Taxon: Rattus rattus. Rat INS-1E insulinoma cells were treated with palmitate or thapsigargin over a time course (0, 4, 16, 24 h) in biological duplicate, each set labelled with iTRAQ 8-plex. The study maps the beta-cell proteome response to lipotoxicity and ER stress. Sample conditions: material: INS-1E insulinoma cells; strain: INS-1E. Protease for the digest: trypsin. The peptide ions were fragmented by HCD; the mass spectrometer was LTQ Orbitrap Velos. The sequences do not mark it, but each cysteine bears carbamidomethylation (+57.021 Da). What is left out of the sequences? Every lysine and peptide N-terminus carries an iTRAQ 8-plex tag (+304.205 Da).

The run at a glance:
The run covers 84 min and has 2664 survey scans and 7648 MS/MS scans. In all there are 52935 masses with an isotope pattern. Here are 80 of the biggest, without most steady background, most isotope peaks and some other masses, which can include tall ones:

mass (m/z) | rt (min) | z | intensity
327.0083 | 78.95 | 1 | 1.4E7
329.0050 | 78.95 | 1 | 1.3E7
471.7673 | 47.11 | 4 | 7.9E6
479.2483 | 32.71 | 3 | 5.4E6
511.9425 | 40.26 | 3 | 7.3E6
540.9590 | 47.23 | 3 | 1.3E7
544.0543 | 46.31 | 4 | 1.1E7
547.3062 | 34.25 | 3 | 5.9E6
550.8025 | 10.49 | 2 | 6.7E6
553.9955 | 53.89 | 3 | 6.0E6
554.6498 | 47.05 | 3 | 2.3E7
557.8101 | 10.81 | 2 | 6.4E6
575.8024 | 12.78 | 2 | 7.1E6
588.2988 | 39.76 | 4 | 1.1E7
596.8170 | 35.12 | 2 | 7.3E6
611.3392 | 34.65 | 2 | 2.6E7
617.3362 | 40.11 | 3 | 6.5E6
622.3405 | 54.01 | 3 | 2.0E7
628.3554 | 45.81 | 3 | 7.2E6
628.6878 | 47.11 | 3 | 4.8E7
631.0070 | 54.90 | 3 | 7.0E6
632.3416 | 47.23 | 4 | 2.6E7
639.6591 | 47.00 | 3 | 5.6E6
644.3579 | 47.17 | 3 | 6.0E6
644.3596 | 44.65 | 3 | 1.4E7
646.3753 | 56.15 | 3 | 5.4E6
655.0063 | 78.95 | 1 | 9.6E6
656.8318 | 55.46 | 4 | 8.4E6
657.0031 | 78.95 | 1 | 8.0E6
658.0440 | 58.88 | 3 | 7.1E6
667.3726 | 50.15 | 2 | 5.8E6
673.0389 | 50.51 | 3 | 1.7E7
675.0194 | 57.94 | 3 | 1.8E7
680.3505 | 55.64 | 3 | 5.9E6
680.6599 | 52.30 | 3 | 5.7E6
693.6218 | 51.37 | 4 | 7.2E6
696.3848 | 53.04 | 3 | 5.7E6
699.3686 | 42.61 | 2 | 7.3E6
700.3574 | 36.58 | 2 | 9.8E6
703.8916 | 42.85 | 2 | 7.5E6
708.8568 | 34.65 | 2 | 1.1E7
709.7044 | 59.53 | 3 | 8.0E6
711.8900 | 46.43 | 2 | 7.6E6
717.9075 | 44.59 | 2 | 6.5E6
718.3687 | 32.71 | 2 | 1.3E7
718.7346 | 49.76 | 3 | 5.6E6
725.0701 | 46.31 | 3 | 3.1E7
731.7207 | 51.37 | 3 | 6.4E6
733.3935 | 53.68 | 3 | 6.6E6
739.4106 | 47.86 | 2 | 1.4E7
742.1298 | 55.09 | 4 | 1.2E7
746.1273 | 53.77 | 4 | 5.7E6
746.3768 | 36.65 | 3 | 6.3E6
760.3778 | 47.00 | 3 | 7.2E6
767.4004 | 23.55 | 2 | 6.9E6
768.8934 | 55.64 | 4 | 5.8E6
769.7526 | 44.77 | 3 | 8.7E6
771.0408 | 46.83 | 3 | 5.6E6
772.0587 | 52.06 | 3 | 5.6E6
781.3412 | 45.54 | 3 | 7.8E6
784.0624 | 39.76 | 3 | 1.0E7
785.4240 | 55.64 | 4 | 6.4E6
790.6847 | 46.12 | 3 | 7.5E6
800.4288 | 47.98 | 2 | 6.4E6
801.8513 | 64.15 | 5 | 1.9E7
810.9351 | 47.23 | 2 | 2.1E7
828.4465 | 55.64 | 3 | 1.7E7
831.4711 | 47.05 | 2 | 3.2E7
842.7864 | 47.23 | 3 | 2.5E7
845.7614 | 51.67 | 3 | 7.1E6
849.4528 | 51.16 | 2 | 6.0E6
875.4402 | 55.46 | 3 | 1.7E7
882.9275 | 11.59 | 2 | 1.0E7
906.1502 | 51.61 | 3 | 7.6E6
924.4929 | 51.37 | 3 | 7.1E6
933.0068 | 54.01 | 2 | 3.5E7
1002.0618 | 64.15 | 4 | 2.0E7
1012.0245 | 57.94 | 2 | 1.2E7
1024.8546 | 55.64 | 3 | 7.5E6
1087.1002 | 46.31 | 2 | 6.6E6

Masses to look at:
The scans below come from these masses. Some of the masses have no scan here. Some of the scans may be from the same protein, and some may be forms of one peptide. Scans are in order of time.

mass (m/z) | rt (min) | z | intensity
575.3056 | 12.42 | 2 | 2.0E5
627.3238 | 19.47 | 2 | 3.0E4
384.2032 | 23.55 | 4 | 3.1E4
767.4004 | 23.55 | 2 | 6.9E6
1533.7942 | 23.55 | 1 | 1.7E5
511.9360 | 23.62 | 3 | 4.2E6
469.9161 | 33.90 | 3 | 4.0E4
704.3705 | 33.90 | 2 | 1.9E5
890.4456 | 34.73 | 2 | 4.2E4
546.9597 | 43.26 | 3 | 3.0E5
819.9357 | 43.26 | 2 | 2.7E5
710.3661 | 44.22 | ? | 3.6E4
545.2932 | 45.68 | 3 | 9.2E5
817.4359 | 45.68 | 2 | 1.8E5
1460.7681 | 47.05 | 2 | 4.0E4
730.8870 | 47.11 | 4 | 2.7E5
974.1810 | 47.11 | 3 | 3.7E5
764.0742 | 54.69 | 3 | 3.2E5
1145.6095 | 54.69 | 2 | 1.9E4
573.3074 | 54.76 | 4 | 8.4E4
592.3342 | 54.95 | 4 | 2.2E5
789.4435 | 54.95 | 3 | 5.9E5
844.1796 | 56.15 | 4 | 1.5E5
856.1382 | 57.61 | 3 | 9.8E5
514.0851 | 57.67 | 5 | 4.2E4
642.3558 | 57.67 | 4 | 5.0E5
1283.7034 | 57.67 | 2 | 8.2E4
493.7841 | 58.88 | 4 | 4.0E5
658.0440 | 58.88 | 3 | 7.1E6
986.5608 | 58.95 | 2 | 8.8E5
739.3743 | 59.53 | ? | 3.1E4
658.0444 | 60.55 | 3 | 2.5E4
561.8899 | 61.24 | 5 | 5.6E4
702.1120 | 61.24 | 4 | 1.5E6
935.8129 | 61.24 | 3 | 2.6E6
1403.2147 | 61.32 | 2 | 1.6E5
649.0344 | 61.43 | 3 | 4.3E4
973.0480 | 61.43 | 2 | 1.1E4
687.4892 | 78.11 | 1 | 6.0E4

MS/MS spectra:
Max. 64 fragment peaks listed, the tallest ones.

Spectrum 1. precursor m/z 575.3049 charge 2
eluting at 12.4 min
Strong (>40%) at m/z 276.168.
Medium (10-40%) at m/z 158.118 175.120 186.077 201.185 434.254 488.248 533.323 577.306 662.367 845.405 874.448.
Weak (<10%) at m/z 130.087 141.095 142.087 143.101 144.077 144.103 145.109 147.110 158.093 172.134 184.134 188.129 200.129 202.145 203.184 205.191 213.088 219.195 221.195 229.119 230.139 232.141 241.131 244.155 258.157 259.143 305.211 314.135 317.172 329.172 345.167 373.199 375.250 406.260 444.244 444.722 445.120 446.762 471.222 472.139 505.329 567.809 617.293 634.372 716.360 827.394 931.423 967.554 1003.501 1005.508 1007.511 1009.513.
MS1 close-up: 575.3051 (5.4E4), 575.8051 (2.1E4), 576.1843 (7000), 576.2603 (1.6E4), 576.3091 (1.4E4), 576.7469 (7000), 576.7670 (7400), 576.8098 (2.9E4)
First choice: EVEPDTR 99%
From: Cell division cycle associated 5 (Cdca5, A0ABK0L4M5, Rattus norvegicus)
Assignments: y(1)-NH3 158.093, y(1) 175.120, int(PD) 213.088, int(VE) 229.119, y(2)-H2O 258.157, y(2)-NH3 259.143, y(2) 276.168, intact tag 305.211, int(PDT) 314.135, a(1) 406.260, b(1) 434.254, y(4)-NH3 471.222, y(4) 488.248, a(2) 505.329, b(2) 533.323, y(5) 617.293, a(3) 634.372, b(3) 662.367, y(6) 716.360, b(5) 874.448

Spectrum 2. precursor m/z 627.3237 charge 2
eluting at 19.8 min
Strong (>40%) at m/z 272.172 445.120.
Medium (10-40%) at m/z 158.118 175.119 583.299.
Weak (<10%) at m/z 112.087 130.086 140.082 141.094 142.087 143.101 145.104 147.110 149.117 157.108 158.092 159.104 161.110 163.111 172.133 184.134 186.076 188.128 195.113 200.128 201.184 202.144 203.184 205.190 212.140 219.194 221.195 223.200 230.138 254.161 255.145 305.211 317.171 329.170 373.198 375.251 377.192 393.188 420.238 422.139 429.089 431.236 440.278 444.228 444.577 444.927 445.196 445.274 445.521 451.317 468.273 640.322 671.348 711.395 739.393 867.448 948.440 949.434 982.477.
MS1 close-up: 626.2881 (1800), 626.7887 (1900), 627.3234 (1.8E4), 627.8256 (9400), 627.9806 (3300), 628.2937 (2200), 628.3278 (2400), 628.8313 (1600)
First choice: YDGVQDPR 99%
From: Membrane-associated progesterone receptor component 1 (Pgrmc1, P70580, Rattus norvegicus)
Assignments: imm. R-NH3 112.087, y(1)-H2O 157.108, y(1)-NH3 158.092, y(1) 175.119, y(2)-H2O 254.161, y(2)-NH3 255.145, y(2) 272.172, intact tag 305.211, a(1) 440.278, b(1) 468.273, b(2) 583.299, b(3) 640.322, y(6) 671.348, a(4) 711.395, b(4) 739.393, b(5) 867.448, b(6) 982.477

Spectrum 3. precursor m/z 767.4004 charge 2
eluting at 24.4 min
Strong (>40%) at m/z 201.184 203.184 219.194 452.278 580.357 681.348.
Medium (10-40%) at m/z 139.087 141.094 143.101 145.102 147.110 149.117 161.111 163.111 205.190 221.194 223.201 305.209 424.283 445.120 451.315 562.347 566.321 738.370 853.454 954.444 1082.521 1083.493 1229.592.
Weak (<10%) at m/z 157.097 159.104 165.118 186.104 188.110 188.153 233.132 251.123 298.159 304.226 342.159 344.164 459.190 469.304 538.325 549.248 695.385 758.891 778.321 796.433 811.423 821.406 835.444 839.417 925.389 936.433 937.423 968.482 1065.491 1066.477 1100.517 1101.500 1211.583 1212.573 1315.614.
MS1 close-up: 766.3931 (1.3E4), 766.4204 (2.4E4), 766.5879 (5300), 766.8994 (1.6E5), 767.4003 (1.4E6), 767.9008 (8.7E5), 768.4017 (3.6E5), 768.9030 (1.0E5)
First choice: FNDGTDEK 99%
From: ATP synthase F(1) complex subunit alpha, mitochondrial (Atp5f1a, P15999, Rattus norvegicus)
Assignments: intact tag 305.209, a(1) 424.283, y(1) 451.315, b(1) 452.278, a(2) 538.325, y(2)-H2O 562.347, b(2) 566.321, y(2) 580.357, b(3) 681.348, y(3) 695.385, b(4) 738.370, precursor-NH3²⁺ 758.891, y(4) 796.433, a(5) 811.423, b(5)-H2O 821.406, y(5)-H2O 835.444, b(5) 839.417, y(5) 853.454, b(6)-H2O 936.433, b(6)-NH3 937.423, b(6) 954.444, y(6) 968.482, y(7) 1082.521, b(7) 1083.493

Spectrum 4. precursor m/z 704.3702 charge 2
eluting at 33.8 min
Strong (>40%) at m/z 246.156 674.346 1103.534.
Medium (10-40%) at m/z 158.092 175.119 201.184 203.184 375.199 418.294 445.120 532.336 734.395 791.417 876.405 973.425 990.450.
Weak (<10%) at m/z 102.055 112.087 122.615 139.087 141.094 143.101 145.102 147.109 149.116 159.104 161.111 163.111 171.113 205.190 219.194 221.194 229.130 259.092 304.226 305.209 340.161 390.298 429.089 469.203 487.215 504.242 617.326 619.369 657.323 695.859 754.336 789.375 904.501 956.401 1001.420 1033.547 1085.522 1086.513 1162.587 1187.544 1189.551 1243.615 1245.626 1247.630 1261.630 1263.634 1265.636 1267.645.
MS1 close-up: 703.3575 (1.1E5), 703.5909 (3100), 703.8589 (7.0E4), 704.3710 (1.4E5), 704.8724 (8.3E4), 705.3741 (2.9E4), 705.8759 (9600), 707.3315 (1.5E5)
First choice: LNSDGLEEAR 99%
From: Phosphoglycerate mutase (Bpgm, Q7TP58, Rattus norvegicus)
Assignments: imm. E 102.055, imm. R-NH3 112.087, y(1)-NH3 158.092, int(GL) 171.113, y(1) 175.119, y(2)-NH3 229.130, y(2) 246.156, int(EE) 259.092, intact tag 305.209, y(3) 375.199, a(1) 390.298, b(1) 418.294, y(4)-NH3 487.215, y(4) 504.242, b(2) 532.336, y(5) 617.326, b(3) 619.369, y(6)-NH3 657.323, y(6) 674.346, precursor-NH3²⁺ 695.859, b(4) 734.395, y(7) 789.375, b(5) 791.417, y(8) 876.405, b(6) 904.501, y(9)-NH3 973.425, y(9) 990.450, b(7) 1033.547, b(8) 1162.587

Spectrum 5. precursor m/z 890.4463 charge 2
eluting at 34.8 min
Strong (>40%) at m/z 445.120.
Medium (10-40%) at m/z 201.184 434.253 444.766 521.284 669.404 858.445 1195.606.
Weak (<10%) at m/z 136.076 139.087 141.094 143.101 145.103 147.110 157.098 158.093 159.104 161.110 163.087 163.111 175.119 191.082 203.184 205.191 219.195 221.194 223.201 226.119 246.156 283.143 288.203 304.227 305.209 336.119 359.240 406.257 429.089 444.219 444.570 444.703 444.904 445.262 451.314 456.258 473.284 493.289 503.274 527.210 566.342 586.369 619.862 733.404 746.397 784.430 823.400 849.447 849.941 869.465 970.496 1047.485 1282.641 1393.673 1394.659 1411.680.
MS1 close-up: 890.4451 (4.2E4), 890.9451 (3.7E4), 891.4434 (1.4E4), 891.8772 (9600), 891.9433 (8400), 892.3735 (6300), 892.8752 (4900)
First choice: ESPQGEDM(+15.99)LNAIR 99%
From: MTSS I-BAR domain containing 1 (Mtss1, A0ABK0LKU5, Rattus norvegicus)
Assignments: y(1)-NH3 158.093, y(1) 175.119, y(2) 288.203, intact tag 305.209, y(3) 359.240, a(1) 406.257, b(1) 434.253, y(4)-NH3 456.258, y(4) 473.284, a(2) 493.289, b(2)-H2O 503.274, b(2) 521.284, y(5) 586.369, y(6)-CH4SO 669.404, y(6) 733.404, b(4) 746.397, y(7)-CH4SO 784.430, precursor-CH4SO²⁺ 858.445, y(9)-CH4SO 970.496, b(7) 1047.485, y(11)-CH4SO 1195.606, y(12)-CH4SO 1282.641

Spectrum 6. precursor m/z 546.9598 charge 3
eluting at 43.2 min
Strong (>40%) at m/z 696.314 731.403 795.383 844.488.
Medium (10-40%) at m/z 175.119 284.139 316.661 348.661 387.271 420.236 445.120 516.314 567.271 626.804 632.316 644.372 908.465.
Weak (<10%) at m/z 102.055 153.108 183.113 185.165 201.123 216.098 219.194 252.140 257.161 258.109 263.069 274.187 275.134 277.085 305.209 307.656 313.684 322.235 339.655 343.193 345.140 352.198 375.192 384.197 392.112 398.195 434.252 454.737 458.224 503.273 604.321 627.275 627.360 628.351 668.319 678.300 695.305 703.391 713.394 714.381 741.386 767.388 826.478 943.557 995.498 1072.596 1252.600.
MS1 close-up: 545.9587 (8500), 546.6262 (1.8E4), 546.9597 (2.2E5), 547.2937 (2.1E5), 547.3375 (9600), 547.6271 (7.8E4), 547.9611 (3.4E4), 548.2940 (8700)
First choice: DM(+15.99)EVLSQEIVR 99%
From: GRIP1-associated protein 1 (Gripap1, Q9JHZ4, Rattus norvegicus)
Assignments: imm. E 102.055, y(1) 175.119, int(LS-H2O) 183.113, int(LS) 201.123, int(SQ) 216.098, y(2)-NH3 257.161, int(QE) 258.109, y(2) 274.187, int(M(+15.99)E) 277.085, intact tag 305.209, y(5)-H2O²⁺ 313.684, int(SQE) 345.140, y(3) 387.271, b(1) 420.236, int(LSQE) 458.224, b(2)-CH4SO 503.273, y(4) 516.314, b(2) 567.271, b(3)-CH4SO 632.316, y(5) 644.372, a(3) 668.319, b(3)-H2O 678.300, b(3) 696.314, y(6)-H2O 713.394, y(6)-NH3 714.381, y(6) 731.403, a(4) 767.388, b(4) 795.383, y(7)-H2O 826.478, y(7) 844.488, b(5) 908.465, y(8) 943.557, b(6) 995.498, y(9) 1072.596, b(8) 1252.600

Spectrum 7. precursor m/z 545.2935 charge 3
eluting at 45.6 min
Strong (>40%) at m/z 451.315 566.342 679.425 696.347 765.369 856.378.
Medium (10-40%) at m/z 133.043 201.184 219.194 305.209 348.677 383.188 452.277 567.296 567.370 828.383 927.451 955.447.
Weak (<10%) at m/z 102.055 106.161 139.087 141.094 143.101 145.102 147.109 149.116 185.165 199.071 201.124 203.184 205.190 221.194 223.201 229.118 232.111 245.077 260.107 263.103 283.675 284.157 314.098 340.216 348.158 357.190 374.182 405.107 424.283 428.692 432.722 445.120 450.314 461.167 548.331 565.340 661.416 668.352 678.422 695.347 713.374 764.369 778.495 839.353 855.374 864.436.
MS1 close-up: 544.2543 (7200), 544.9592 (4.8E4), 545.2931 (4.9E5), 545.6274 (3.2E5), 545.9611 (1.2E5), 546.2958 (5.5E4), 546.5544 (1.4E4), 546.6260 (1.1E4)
First choice: FDECVLDK 99%
From: NADH dehydrogenase [ubiquinone] 1 alpha subcomplex subunit 8 (Ndufa8, F7EXQ7, Rattus norvegicus)
Assignments: imm. E 102.055, imm. C(cam) 133.043, int(LD-CO) 201.124, int(LD) 229.118, int(CV-CO) 232.111, int(DE) 245.077, int(CV) 260.107, y(2)²⁺ 283.675, intact tag 305.209, y(3)²⁺ 340.216, int(DEC) 405.107, a(1) 424.283, y(1) 451.315, b(1) 452.277, y(2)-H2O 548.331, y(2) 566.342, y(3)-H2O 661.416, a(3) 668.352, y(3) 679.425, b(3) 696.347, y(4) 778.495, a(4) 828.383, b(4) 856.378, a(5) 927.451, b(5) 955.447

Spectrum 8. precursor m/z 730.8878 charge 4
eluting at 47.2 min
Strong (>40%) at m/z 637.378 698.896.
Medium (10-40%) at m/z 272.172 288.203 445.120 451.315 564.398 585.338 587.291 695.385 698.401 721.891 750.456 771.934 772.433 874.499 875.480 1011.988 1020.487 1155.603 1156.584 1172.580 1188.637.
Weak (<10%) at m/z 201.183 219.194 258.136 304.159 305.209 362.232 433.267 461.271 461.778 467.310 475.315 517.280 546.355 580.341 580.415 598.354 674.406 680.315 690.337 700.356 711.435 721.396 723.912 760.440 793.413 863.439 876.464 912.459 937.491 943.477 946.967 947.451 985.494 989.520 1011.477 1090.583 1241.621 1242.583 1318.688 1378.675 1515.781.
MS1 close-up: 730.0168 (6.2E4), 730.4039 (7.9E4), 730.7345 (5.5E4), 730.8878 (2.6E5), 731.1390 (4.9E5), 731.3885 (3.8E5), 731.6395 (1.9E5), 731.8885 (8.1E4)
First choice: QLQGTNSEDTPPPTASEILGEK 90%
From: Marker of proliferation Ki-67 (Mki67, D4A0Y6, Rattus norvegicus)
Assignments: intact tag 305.209, b(1) 433.267, y(1) 451.315, b(2) 546.355, y(2) 580.341, y(3) 637.378, b(3) 674.406, y(4) 750.456, y(12)²⁺ 771.934, y(12)²⁺ 13C 772.433, b(10) 1378.675

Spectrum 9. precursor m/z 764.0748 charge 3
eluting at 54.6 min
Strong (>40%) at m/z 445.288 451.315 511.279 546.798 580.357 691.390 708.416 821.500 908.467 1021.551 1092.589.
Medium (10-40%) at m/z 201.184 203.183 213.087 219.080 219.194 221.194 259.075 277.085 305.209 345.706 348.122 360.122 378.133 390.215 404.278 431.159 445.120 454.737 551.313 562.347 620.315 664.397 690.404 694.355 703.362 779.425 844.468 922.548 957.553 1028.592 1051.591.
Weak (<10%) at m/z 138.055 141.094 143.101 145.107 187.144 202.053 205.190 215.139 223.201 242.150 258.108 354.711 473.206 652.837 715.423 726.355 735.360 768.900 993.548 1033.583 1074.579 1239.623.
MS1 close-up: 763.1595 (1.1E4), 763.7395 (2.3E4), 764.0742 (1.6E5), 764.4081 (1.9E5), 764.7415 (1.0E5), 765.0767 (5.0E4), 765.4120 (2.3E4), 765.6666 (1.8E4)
First choice: VM(+15.99)LDELAM(+15.99)ETLQEK 99%
From: GRIP1-associated protein 1 (Gripap1, Q9JHZ4, Rattus norvegicus)
Assignments: int(TL-CO) 187.144, int(TL) 215.139, int(AM(+15.99)) 219.080, int(LQ) 242.150, int(QE) 258.108, int(M(+15.99)E-H2O) 259.075, int(M(+15.99)E) 277.085, intact tag 305.209, y(3)-H2O²⁺ 345.706, int(AM(+15.99)E) 348.122, y(3)²⁺ 354.711, int(M(+15.99)ET-H2O) 360.122, int(M(+15.99)ET) 378.133, b(1) 404.278, y(1) 451.315, b(2) 551.313, y(2)-H2O 562.347, y(2) 580.357, b(3) 664.397, y(3)-H2O 690.404, y(3)-NH3 691.390, y(3) 708.416, b(4)-CH4SO 715.423, b(4) 779.425, y(4) 821.500, b(5)-CH4SO 844.468, b(5) 908.467, y(5) 922.548, b(6)-CH4SO 957.553, a(6) 993.548, b(6) 1021.551, b(7)-CH4SO 1028.592, y(6)-H2O 1033.583, y(6) 1051.591, b(7)-H2O 1074.579, b(7) 1092.589, b(8) 1239.623

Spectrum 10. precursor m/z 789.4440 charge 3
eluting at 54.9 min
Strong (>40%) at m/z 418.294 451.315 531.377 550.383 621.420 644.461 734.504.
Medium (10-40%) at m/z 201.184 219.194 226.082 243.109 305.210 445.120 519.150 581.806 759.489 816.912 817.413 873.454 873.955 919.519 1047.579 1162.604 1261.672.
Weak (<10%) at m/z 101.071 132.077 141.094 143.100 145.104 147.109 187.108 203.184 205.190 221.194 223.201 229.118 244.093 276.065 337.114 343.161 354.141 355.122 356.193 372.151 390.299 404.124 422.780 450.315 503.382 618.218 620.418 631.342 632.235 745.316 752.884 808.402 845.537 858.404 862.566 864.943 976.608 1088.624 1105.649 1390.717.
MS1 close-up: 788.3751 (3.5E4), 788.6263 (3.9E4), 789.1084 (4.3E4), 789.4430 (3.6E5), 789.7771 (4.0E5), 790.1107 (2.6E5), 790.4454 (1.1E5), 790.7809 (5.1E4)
First choice: LLLDCQDVENQLAVK 99%
From: Nesprin-2 (Syne2, A0A8I5ZNW6, Rattus norvegicus)
Assignments: imm. Q 101.071, int(LD) 229.118, int(NQ) 243.109, int(QD) 244.093, int(DC) 276.065, intact tag 305.210, int(QDV) 343.161, int(ENQ-H2O) 354.141, int(NQL) 356.193, int(ENQ) 372.151, a(1) 390.299, int(DCQ) 404.124, b(1) 418.294, y(1) 451.315, a(2) 503.382, int(DCQD) 519.150, b(2) 531.377, y(2) 550.383, y(3) 621.420, b(3) 644.461, y(4) 734.504, b(4) 759.489, y(5)-NH3 845.537, y(5) 862.566, b(5) 919.519, y(6) 976.608, b(6) 1047.579, y(7)-NH3 1088.624, y(7) 1105.649, b(7) 1162.604, b(8) 1261.672, b(9) 1390.717

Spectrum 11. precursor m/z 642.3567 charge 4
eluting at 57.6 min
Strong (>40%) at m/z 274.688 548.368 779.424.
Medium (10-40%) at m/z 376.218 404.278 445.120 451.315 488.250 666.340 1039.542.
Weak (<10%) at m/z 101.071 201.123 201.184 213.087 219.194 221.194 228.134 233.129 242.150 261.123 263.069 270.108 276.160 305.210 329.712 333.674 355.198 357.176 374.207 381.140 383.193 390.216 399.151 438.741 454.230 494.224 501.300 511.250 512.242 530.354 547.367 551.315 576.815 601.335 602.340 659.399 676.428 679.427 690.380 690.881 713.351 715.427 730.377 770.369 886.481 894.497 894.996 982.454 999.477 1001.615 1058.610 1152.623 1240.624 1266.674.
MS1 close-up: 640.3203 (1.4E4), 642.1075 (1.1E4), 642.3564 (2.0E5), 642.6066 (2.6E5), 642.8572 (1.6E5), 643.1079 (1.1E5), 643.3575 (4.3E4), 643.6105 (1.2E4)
First choice: VM(+15.99)DIPYLNLEGPDLQPK 99%
From: Poly(A)-specific ribonuclease PARN (Parn, A0A8J8Y7Y5, Rattus norvegicus)
Assignments: imm. Q 101.071, int(PD) 213.087, int(LN) 228.134, int(PY-CO) 233.129, int(LQ) 242.150, int(PY) 261.123, int(M(+15.99)D) 263.069, int(GPD) 270.108, y(2)²⁺ 274.688, intact tag 305.210, int(NLE) 357.176, int(IPY) 374.207, int(GPDL) 383.193, int(EGPD) 399.151, b(1) 404.278, y(1) 451.315, int(PDLQ) 454.230, int(PYLN) 488.250, y(6)²⁺ 501.300, y(2)-H2O 530.354, y(2) 548.368, b(2) 551.315, int(PYLNL) 601.335, b(3)-CH4SO 602.340, y(3)-NH3 659.399, b(3) 666.340, y(3) 676.428, b(4)-CH4SO 715.427, int(PYLNLE) 730.377, b(4) 779.424, y(13)²⁺ 894.497, y(13)²⁺ 13C 894.996, b(6) 1039.542, y(7) 1058.610, b(7) 1152.623, b(8) 1266.674

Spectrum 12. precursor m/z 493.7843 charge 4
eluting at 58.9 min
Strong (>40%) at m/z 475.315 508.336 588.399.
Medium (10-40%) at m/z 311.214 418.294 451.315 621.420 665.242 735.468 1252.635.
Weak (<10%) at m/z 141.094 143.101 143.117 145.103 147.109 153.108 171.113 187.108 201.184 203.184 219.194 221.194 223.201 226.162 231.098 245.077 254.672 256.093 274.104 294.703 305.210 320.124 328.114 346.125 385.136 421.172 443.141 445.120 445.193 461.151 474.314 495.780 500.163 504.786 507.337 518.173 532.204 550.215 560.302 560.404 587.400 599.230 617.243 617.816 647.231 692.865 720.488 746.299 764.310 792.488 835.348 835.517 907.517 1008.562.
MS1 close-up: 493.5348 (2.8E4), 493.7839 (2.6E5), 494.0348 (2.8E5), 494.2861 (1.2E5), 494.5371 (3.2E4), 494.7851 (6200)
First choice: LGIFGDTEDVLGK 99%
From: Sarcoplasmic/endoplasmic reticulum calcium ATPase 3 (Atp2a3, P18596, Rattus norvegicus)
Assignments: int(GI-CO) 143.117, int(GI) 171.113, y(1)²⁺ 226.162, int(TE) 231.098, int(ED) 245.077, y(2)²⁺ 254.672, int(GDT-H2O) 256.093, int(GDT) 274.104, intact tag 305.210, y(3)²⁺ 311.214, int(FGD) 320.124, int(DTE-H2O) 328.114, int(DTE) 346.125, b(1) 418.294, int(FGDT) 421.172, int(TEDV) 445.193, y(1) 451.315, int(DTED) 461.151, b(2) 475.315, y(2) 508.336, a(3) 560.404, b(3) 588.399, y(3) 621.420, y(10)²⁺ 692.865, y(4) 720.488, b(4) 735.468, b(5) 792.488, y(5) 835.517, b(6) 907.517, b(7) 1008.562, b(9) 1252.635

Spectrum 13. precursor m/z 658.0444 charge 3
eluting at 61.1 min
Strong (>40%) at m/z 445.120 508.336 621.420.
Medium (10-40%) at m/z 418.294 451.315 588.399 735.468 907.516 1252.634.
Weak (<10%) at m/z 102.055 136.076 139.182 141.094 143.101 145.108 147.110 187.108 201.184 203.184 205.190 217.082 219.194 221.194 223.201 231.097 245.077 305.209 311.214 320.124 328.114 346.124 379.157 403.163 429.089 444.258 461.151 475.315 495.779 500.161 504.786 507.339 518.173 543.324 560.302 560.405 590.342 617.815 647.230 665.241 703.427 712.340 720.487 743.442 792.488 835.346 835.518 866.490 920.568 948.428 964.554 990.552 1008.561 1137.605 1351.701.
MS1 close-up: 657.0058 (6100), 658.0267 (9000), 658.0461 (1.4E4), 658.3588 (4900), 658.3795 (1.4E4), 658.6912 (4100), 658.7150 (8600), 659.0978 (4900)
The same neutral mass as scan 12, at another charge, but 2 min later. Recurring here: scan 12's b(7), b(9), y(1), y(2), y(3), y(3)²⁺, y(4) and y(5).
First choice: LGIFGDTEDVLGK 99%
From: Sarcoplasmic/endoplasmic reticulum calcium ATPase 3 (Atp2a3, P18596, Rattus norvegicus)
Assignments: imm. E 102.055, int(DT) 217.082, int(TE) 231.097, int(ED) 245.077, intact tag 305.209, y(3)²⁺ 311.214, int(FGD) 320.124, int(DTE-H2O) 328.114, int(DTE) 346.124, b(1) 418.294, y(1) 451.315, int(DTED) 461.151, b(2) 475.315, y(2) 508.336, a(3) 560.405, b(3) 588.399, y(3) 621.420, y(4) 720.487, b(4) 735.468, b(5) 792.488, y(5) 835.518, b(6) 907.516, y(6) 964.554, b(7)-H2O 990.552, b(7) 1008.561, b(8) 1137.605, b(9) 1252.634, b(10) 1351.701

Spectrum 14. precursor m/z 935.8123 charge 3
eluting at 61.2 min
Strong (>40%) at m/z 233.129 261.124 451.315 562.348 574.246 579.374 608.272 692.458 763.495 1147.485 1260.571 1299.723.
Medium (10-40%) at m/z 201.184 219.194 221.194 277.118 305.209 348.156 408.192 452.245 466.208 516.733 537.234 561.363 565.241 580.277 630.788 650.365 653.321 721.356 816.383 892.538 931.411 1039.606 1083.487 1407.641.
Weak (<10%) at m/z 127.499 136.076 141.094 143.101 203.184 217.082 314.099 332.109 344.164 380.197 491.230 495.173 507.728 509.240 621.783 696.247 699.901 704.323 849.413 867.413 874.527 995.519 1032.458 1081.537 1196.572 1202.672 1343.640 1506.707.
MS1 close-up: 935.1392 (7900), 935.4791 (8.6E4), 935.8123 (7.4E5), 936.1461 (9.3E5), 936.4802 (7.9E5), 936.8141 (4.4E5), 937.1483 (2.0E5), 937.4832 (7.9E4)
First choice: M(+15.99)SNYDTDLFVPYFEAIQK 99%
From: Alanine--tRNA ligase, cytoplasmic (Aars1, P50475, Rattus norvegicus)
Assignments: imm. Y 136.076, int(DT) 217.082, int(PY-CO) 233.129, int(PY) 261.124, int(FE) 277.118, intact tag 305.209, int(DTD-H2O) 314.099, int(DTD) 332.109, int(FEA) 348.156, int(PYF) 408.192, y(1) 451.315, b(1) 452.245, int(YDTD) 495.173, int(PYFE) 537.234, y(2)-H2O 561.363, y(2)-NH3 562.348, y(2) 579.374, int(PYFEA) 608.272, y(8)²⁺ 650.365, b(3) 653.321, y(3) 692.458, y(9)²⁺ 699.901, int(PYFEAI) 721.356, y(4) 763.495, b(4) 816.383, b(5)-CH4SO 867.413, y(5)-H2O 874.527, y(5) 892.538, b(5) 931.411, y(14)²⁺ 995.519, b(6) 1032.458, y(6) 1039.606, b(7)-CH4SO 1083.487, b(7) 1147.485, b(8)-CH4SO 1196.572, y(7) 1202.672, b(8) 1260.571, y(8) 1299.723, b(9)-CH4SO 1343.640, b(9) 1407.641, b(10) 1506.707

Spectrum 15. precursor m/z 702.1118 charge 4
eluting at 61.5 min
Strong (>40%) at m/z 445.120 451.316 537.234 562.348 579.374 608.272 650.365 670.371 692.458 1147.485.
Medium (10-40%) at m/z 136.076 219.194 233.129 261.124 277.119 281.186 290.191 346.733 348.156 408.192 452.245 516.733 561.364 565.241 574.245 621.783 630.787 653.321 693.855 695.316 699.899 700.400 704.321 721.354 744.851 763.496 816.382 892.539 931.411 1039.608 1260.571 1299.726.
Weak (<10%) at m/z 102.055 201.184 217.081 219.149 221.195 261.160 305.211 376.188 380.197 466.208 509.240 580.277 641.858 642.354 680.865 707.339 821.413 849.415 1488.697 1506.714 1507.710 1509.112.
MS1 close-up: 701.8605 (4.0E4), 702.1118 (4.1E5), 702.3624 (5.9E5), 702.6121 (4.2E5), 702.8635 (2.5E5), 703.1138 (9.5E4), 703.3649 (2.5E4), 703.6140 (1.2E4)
The same neutral mass as scan 14, at another charge and at about the same time. The peaks in common include that scan's y(2), y(3), y(4), y(5), y(6), y(8), y(8)²⁺ and y(9)²⁺.
First choice: M(+15.99)SNYDTDLFVPYFEAIQK 99%
From: Alanine--tRNA ligase, cytoplasmic (Aars1, P50475, Rattus norvegicus)
Assignments: imm. E 102.055, imm. Y 136.076, int(DT) 217.081, int(PY-CO) 233.129, int(PY) 261.124, int(LF) 261.160, int(FE) 277.119, y(2)²⁺ 290.191, intact tag 305.211, y(3)²⁺ 346.733, int(FEA) 348.156, int(DLF) 376.188, int(PYF) 408.192, y(1) 451.316, b(1) 452.245, int(PYFE) 537.234, y(2)-H2O 561.364, y(2)-NH3 562.348, y(2) 579.374, int(PYFEA) 608.272, y(8)²⁺ 650.365, b(3) 653.321, y(3) 692.458, y(9)²⁺ 699.899, y(9)²⁺ 13C 700.400, int(PYFEAI) 721.354, y(4) 763.496, b(4) 816.382, y(5) 892.539, b(5) 931.411, y(6) 1039.608, b(7) 1147.485, b(8) 1260.571, y(8) 1299.726, b(10)-H2O 1488.697, b(10) 1506.714, b(10) 13C 1507.710

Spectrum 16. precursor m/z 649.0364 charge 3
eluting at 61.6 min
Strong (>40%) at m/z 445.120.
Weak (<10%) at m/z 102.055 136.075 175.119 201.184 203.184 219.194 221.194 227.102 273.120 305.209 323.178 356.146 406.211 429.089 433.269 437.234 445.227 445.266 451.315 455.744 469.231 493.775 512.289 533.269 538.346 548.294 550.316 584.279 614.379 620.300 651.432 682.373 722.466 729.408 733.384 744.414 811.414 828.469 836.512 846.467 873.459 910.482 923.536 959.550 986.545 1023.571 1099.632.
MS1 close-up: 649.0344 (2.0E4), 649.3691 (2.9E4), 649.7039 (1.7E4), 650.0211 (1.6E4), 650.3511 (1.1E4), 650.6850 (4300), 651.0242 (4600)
First choice: QDPVELLLLSTQER 99%
From: Diacylglycerol lipase-alpha (Dagla, Q5YLM1, Rattus norvegicus)
Assignments: imm. E 102.055, y(1) 175.119, intact tag 305.209, b(1) 433.269, y(4) 533.269, b(2) 548.294, y(5) 620.300, y(6) 733.384, b(4) 744.414, y(7) 846.467, b(5) 873.459, y(8) 959.550, b(6) 986.545, b(7) 1099.632

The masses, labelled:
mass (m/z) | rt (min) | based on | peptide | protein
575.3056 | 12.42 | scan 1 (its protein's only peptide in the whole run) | EVEPDTR | Cdca5 (rests on one peptide)
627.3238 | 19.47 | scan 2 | YDGVQDPR | Pgrmc1
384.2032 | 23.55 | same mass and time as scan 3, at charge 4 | FNDGTDEK | Atp5f1a
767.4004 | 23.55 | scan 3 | FNDGTDEK | Atp5f1a
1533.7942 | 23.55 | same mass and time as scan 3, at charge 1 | FNDGTDEK | Atp5f1a
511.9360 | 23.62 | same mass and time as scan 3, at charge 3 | FNDGTDEK | Atp5f1a
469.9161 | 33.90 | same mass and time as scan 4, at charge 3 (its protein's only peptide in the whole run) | LNSDGLEEAR | Bpgm (rests on one peptide)
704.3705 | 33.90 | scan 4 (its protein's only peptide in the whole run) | LNSDGLEEAR | Bpgm (rests on one peptide)
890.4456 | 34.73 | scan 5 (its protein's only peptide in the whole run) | ESPQGEDM(+15.99)LNAIR | Mtss1 (rests on one peptide)
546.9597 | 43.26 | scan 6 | DM(+15.99)EVLSQEIVR | Gripap1
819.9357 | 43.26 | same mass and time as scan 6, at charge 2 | DM(+15.99)EVLSQEIVR | Gripap1
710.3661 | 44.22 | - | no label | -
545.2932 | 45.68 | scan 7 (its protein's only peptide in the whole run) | FDECVLDK | Ndufa8 (rests on one peptide)
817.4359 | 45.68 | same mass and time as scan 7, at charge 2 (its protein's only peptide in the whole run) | FDECVLDK | Ndufa8 (rests on one peptide)
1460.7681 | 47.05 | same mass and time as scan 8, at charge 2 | QLQGTNSEDTPPPTASEILGEK | Mki67
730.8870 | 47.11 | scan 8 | QLQGTNSEDTPPPTASEILGEK | Mki67
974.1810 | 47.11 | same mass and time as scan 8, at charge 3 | QLQGTNSEDTPPPTASEILGEK | Mki67
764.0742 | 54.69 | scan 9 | VM(+15.99)LDELAM(+15.99)ETLQEK | Gripap1
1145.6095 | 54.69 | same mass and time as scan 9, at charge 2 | VM(+15.99)LDELAM(+15.99)ETLQEK | Gripap1
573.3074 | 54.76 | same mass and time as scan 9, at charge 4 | VM(+15.99)LDELAM(+15.99)ETLQEK | Gripap1
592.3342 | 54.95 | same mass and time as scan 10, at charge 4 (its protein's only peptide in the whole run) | LLLDCQDVENQLAVK | Syne2 (rests on one peptide)
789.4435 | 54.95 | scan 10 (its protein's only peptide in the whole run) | LLLDCQDVENQLAVK | Syne2 (rests on one peptide)
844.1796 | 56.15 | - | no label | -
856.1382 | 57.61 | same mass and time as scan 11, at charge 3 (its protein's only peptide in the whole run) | VM(+15.99)DIPYLNLEGPDLQPK | Parn (rests on one peptide)
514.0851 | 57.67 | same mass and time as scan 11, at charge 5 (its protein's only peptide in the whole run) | VM(+15.99)DIPYLNLEGPDLQPK | Parn (rests on one peptide)
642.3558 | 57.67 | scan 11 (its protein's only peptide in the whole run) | VM(+15.99)DIPYLNLEGPDLQPK | Parn (rests on one peptide)
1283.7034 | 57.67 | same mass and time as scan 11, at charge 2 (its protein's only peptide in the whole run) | VM(+15.99)DIPYLNLEGPDLQPK | Parn (rests on one peptide)
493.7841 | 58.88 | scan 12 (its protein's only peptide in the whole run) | LGIFGDTEDVLGK | Atp2a3 (rests on one peptide)
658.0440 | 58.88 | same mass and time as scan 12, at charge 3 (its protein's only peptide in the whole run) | LGIFGDTEDVLGK | Atp2a3 (rests on one peptide)
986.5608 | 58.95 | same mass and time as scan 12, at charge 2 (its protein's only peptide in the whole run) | LGIFGDTEDVLGK | Atp2a3 (rests on one peptide)
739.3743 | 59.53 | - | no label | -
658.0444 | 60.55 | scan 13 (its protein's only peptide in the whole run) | LGIFGDTEDVLGK | Atp2a3 (rests on one peptide)
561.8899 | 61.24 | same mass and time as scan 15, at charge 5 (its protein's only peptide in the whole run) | M(+15.99)SNYDTDLFVPYFEAIQK | Aars1 (rests on one peptide)
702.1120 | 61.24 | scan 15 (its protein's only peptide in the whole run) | M(+15.99)SNYDTDLFVPYFEAIQK | Aars1 (rests on one peptide)
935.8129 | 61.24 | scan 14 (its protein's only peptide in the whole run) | M(+15.99)SNYDTDLFVPYFEAIQK | Aars1 (rests on one peptide)
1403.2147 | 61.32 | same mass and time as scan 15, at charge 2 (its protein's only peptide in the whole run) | M(+15.99)SNYDTDLFVPYFEAIQK | Aars1 (rests on one peptide)
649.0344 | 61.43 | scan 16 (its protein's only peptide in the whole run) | QDPVELLLLSTQER | Dagla (rests on one peptide)
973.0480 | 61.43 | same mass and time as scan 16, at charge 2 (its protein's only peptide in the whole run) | QDPVELLLLSTQER | Dagla (rests on one peptide)
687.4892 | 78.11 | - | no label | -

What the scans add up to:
- Scans 6 and 9: 2 peptides of GRIP1-associated protein 1 (Gripap1, Q9JHZ4, Rattus norvegicus). These scans cover residues 427-440 and 808-818 of its 837 residues.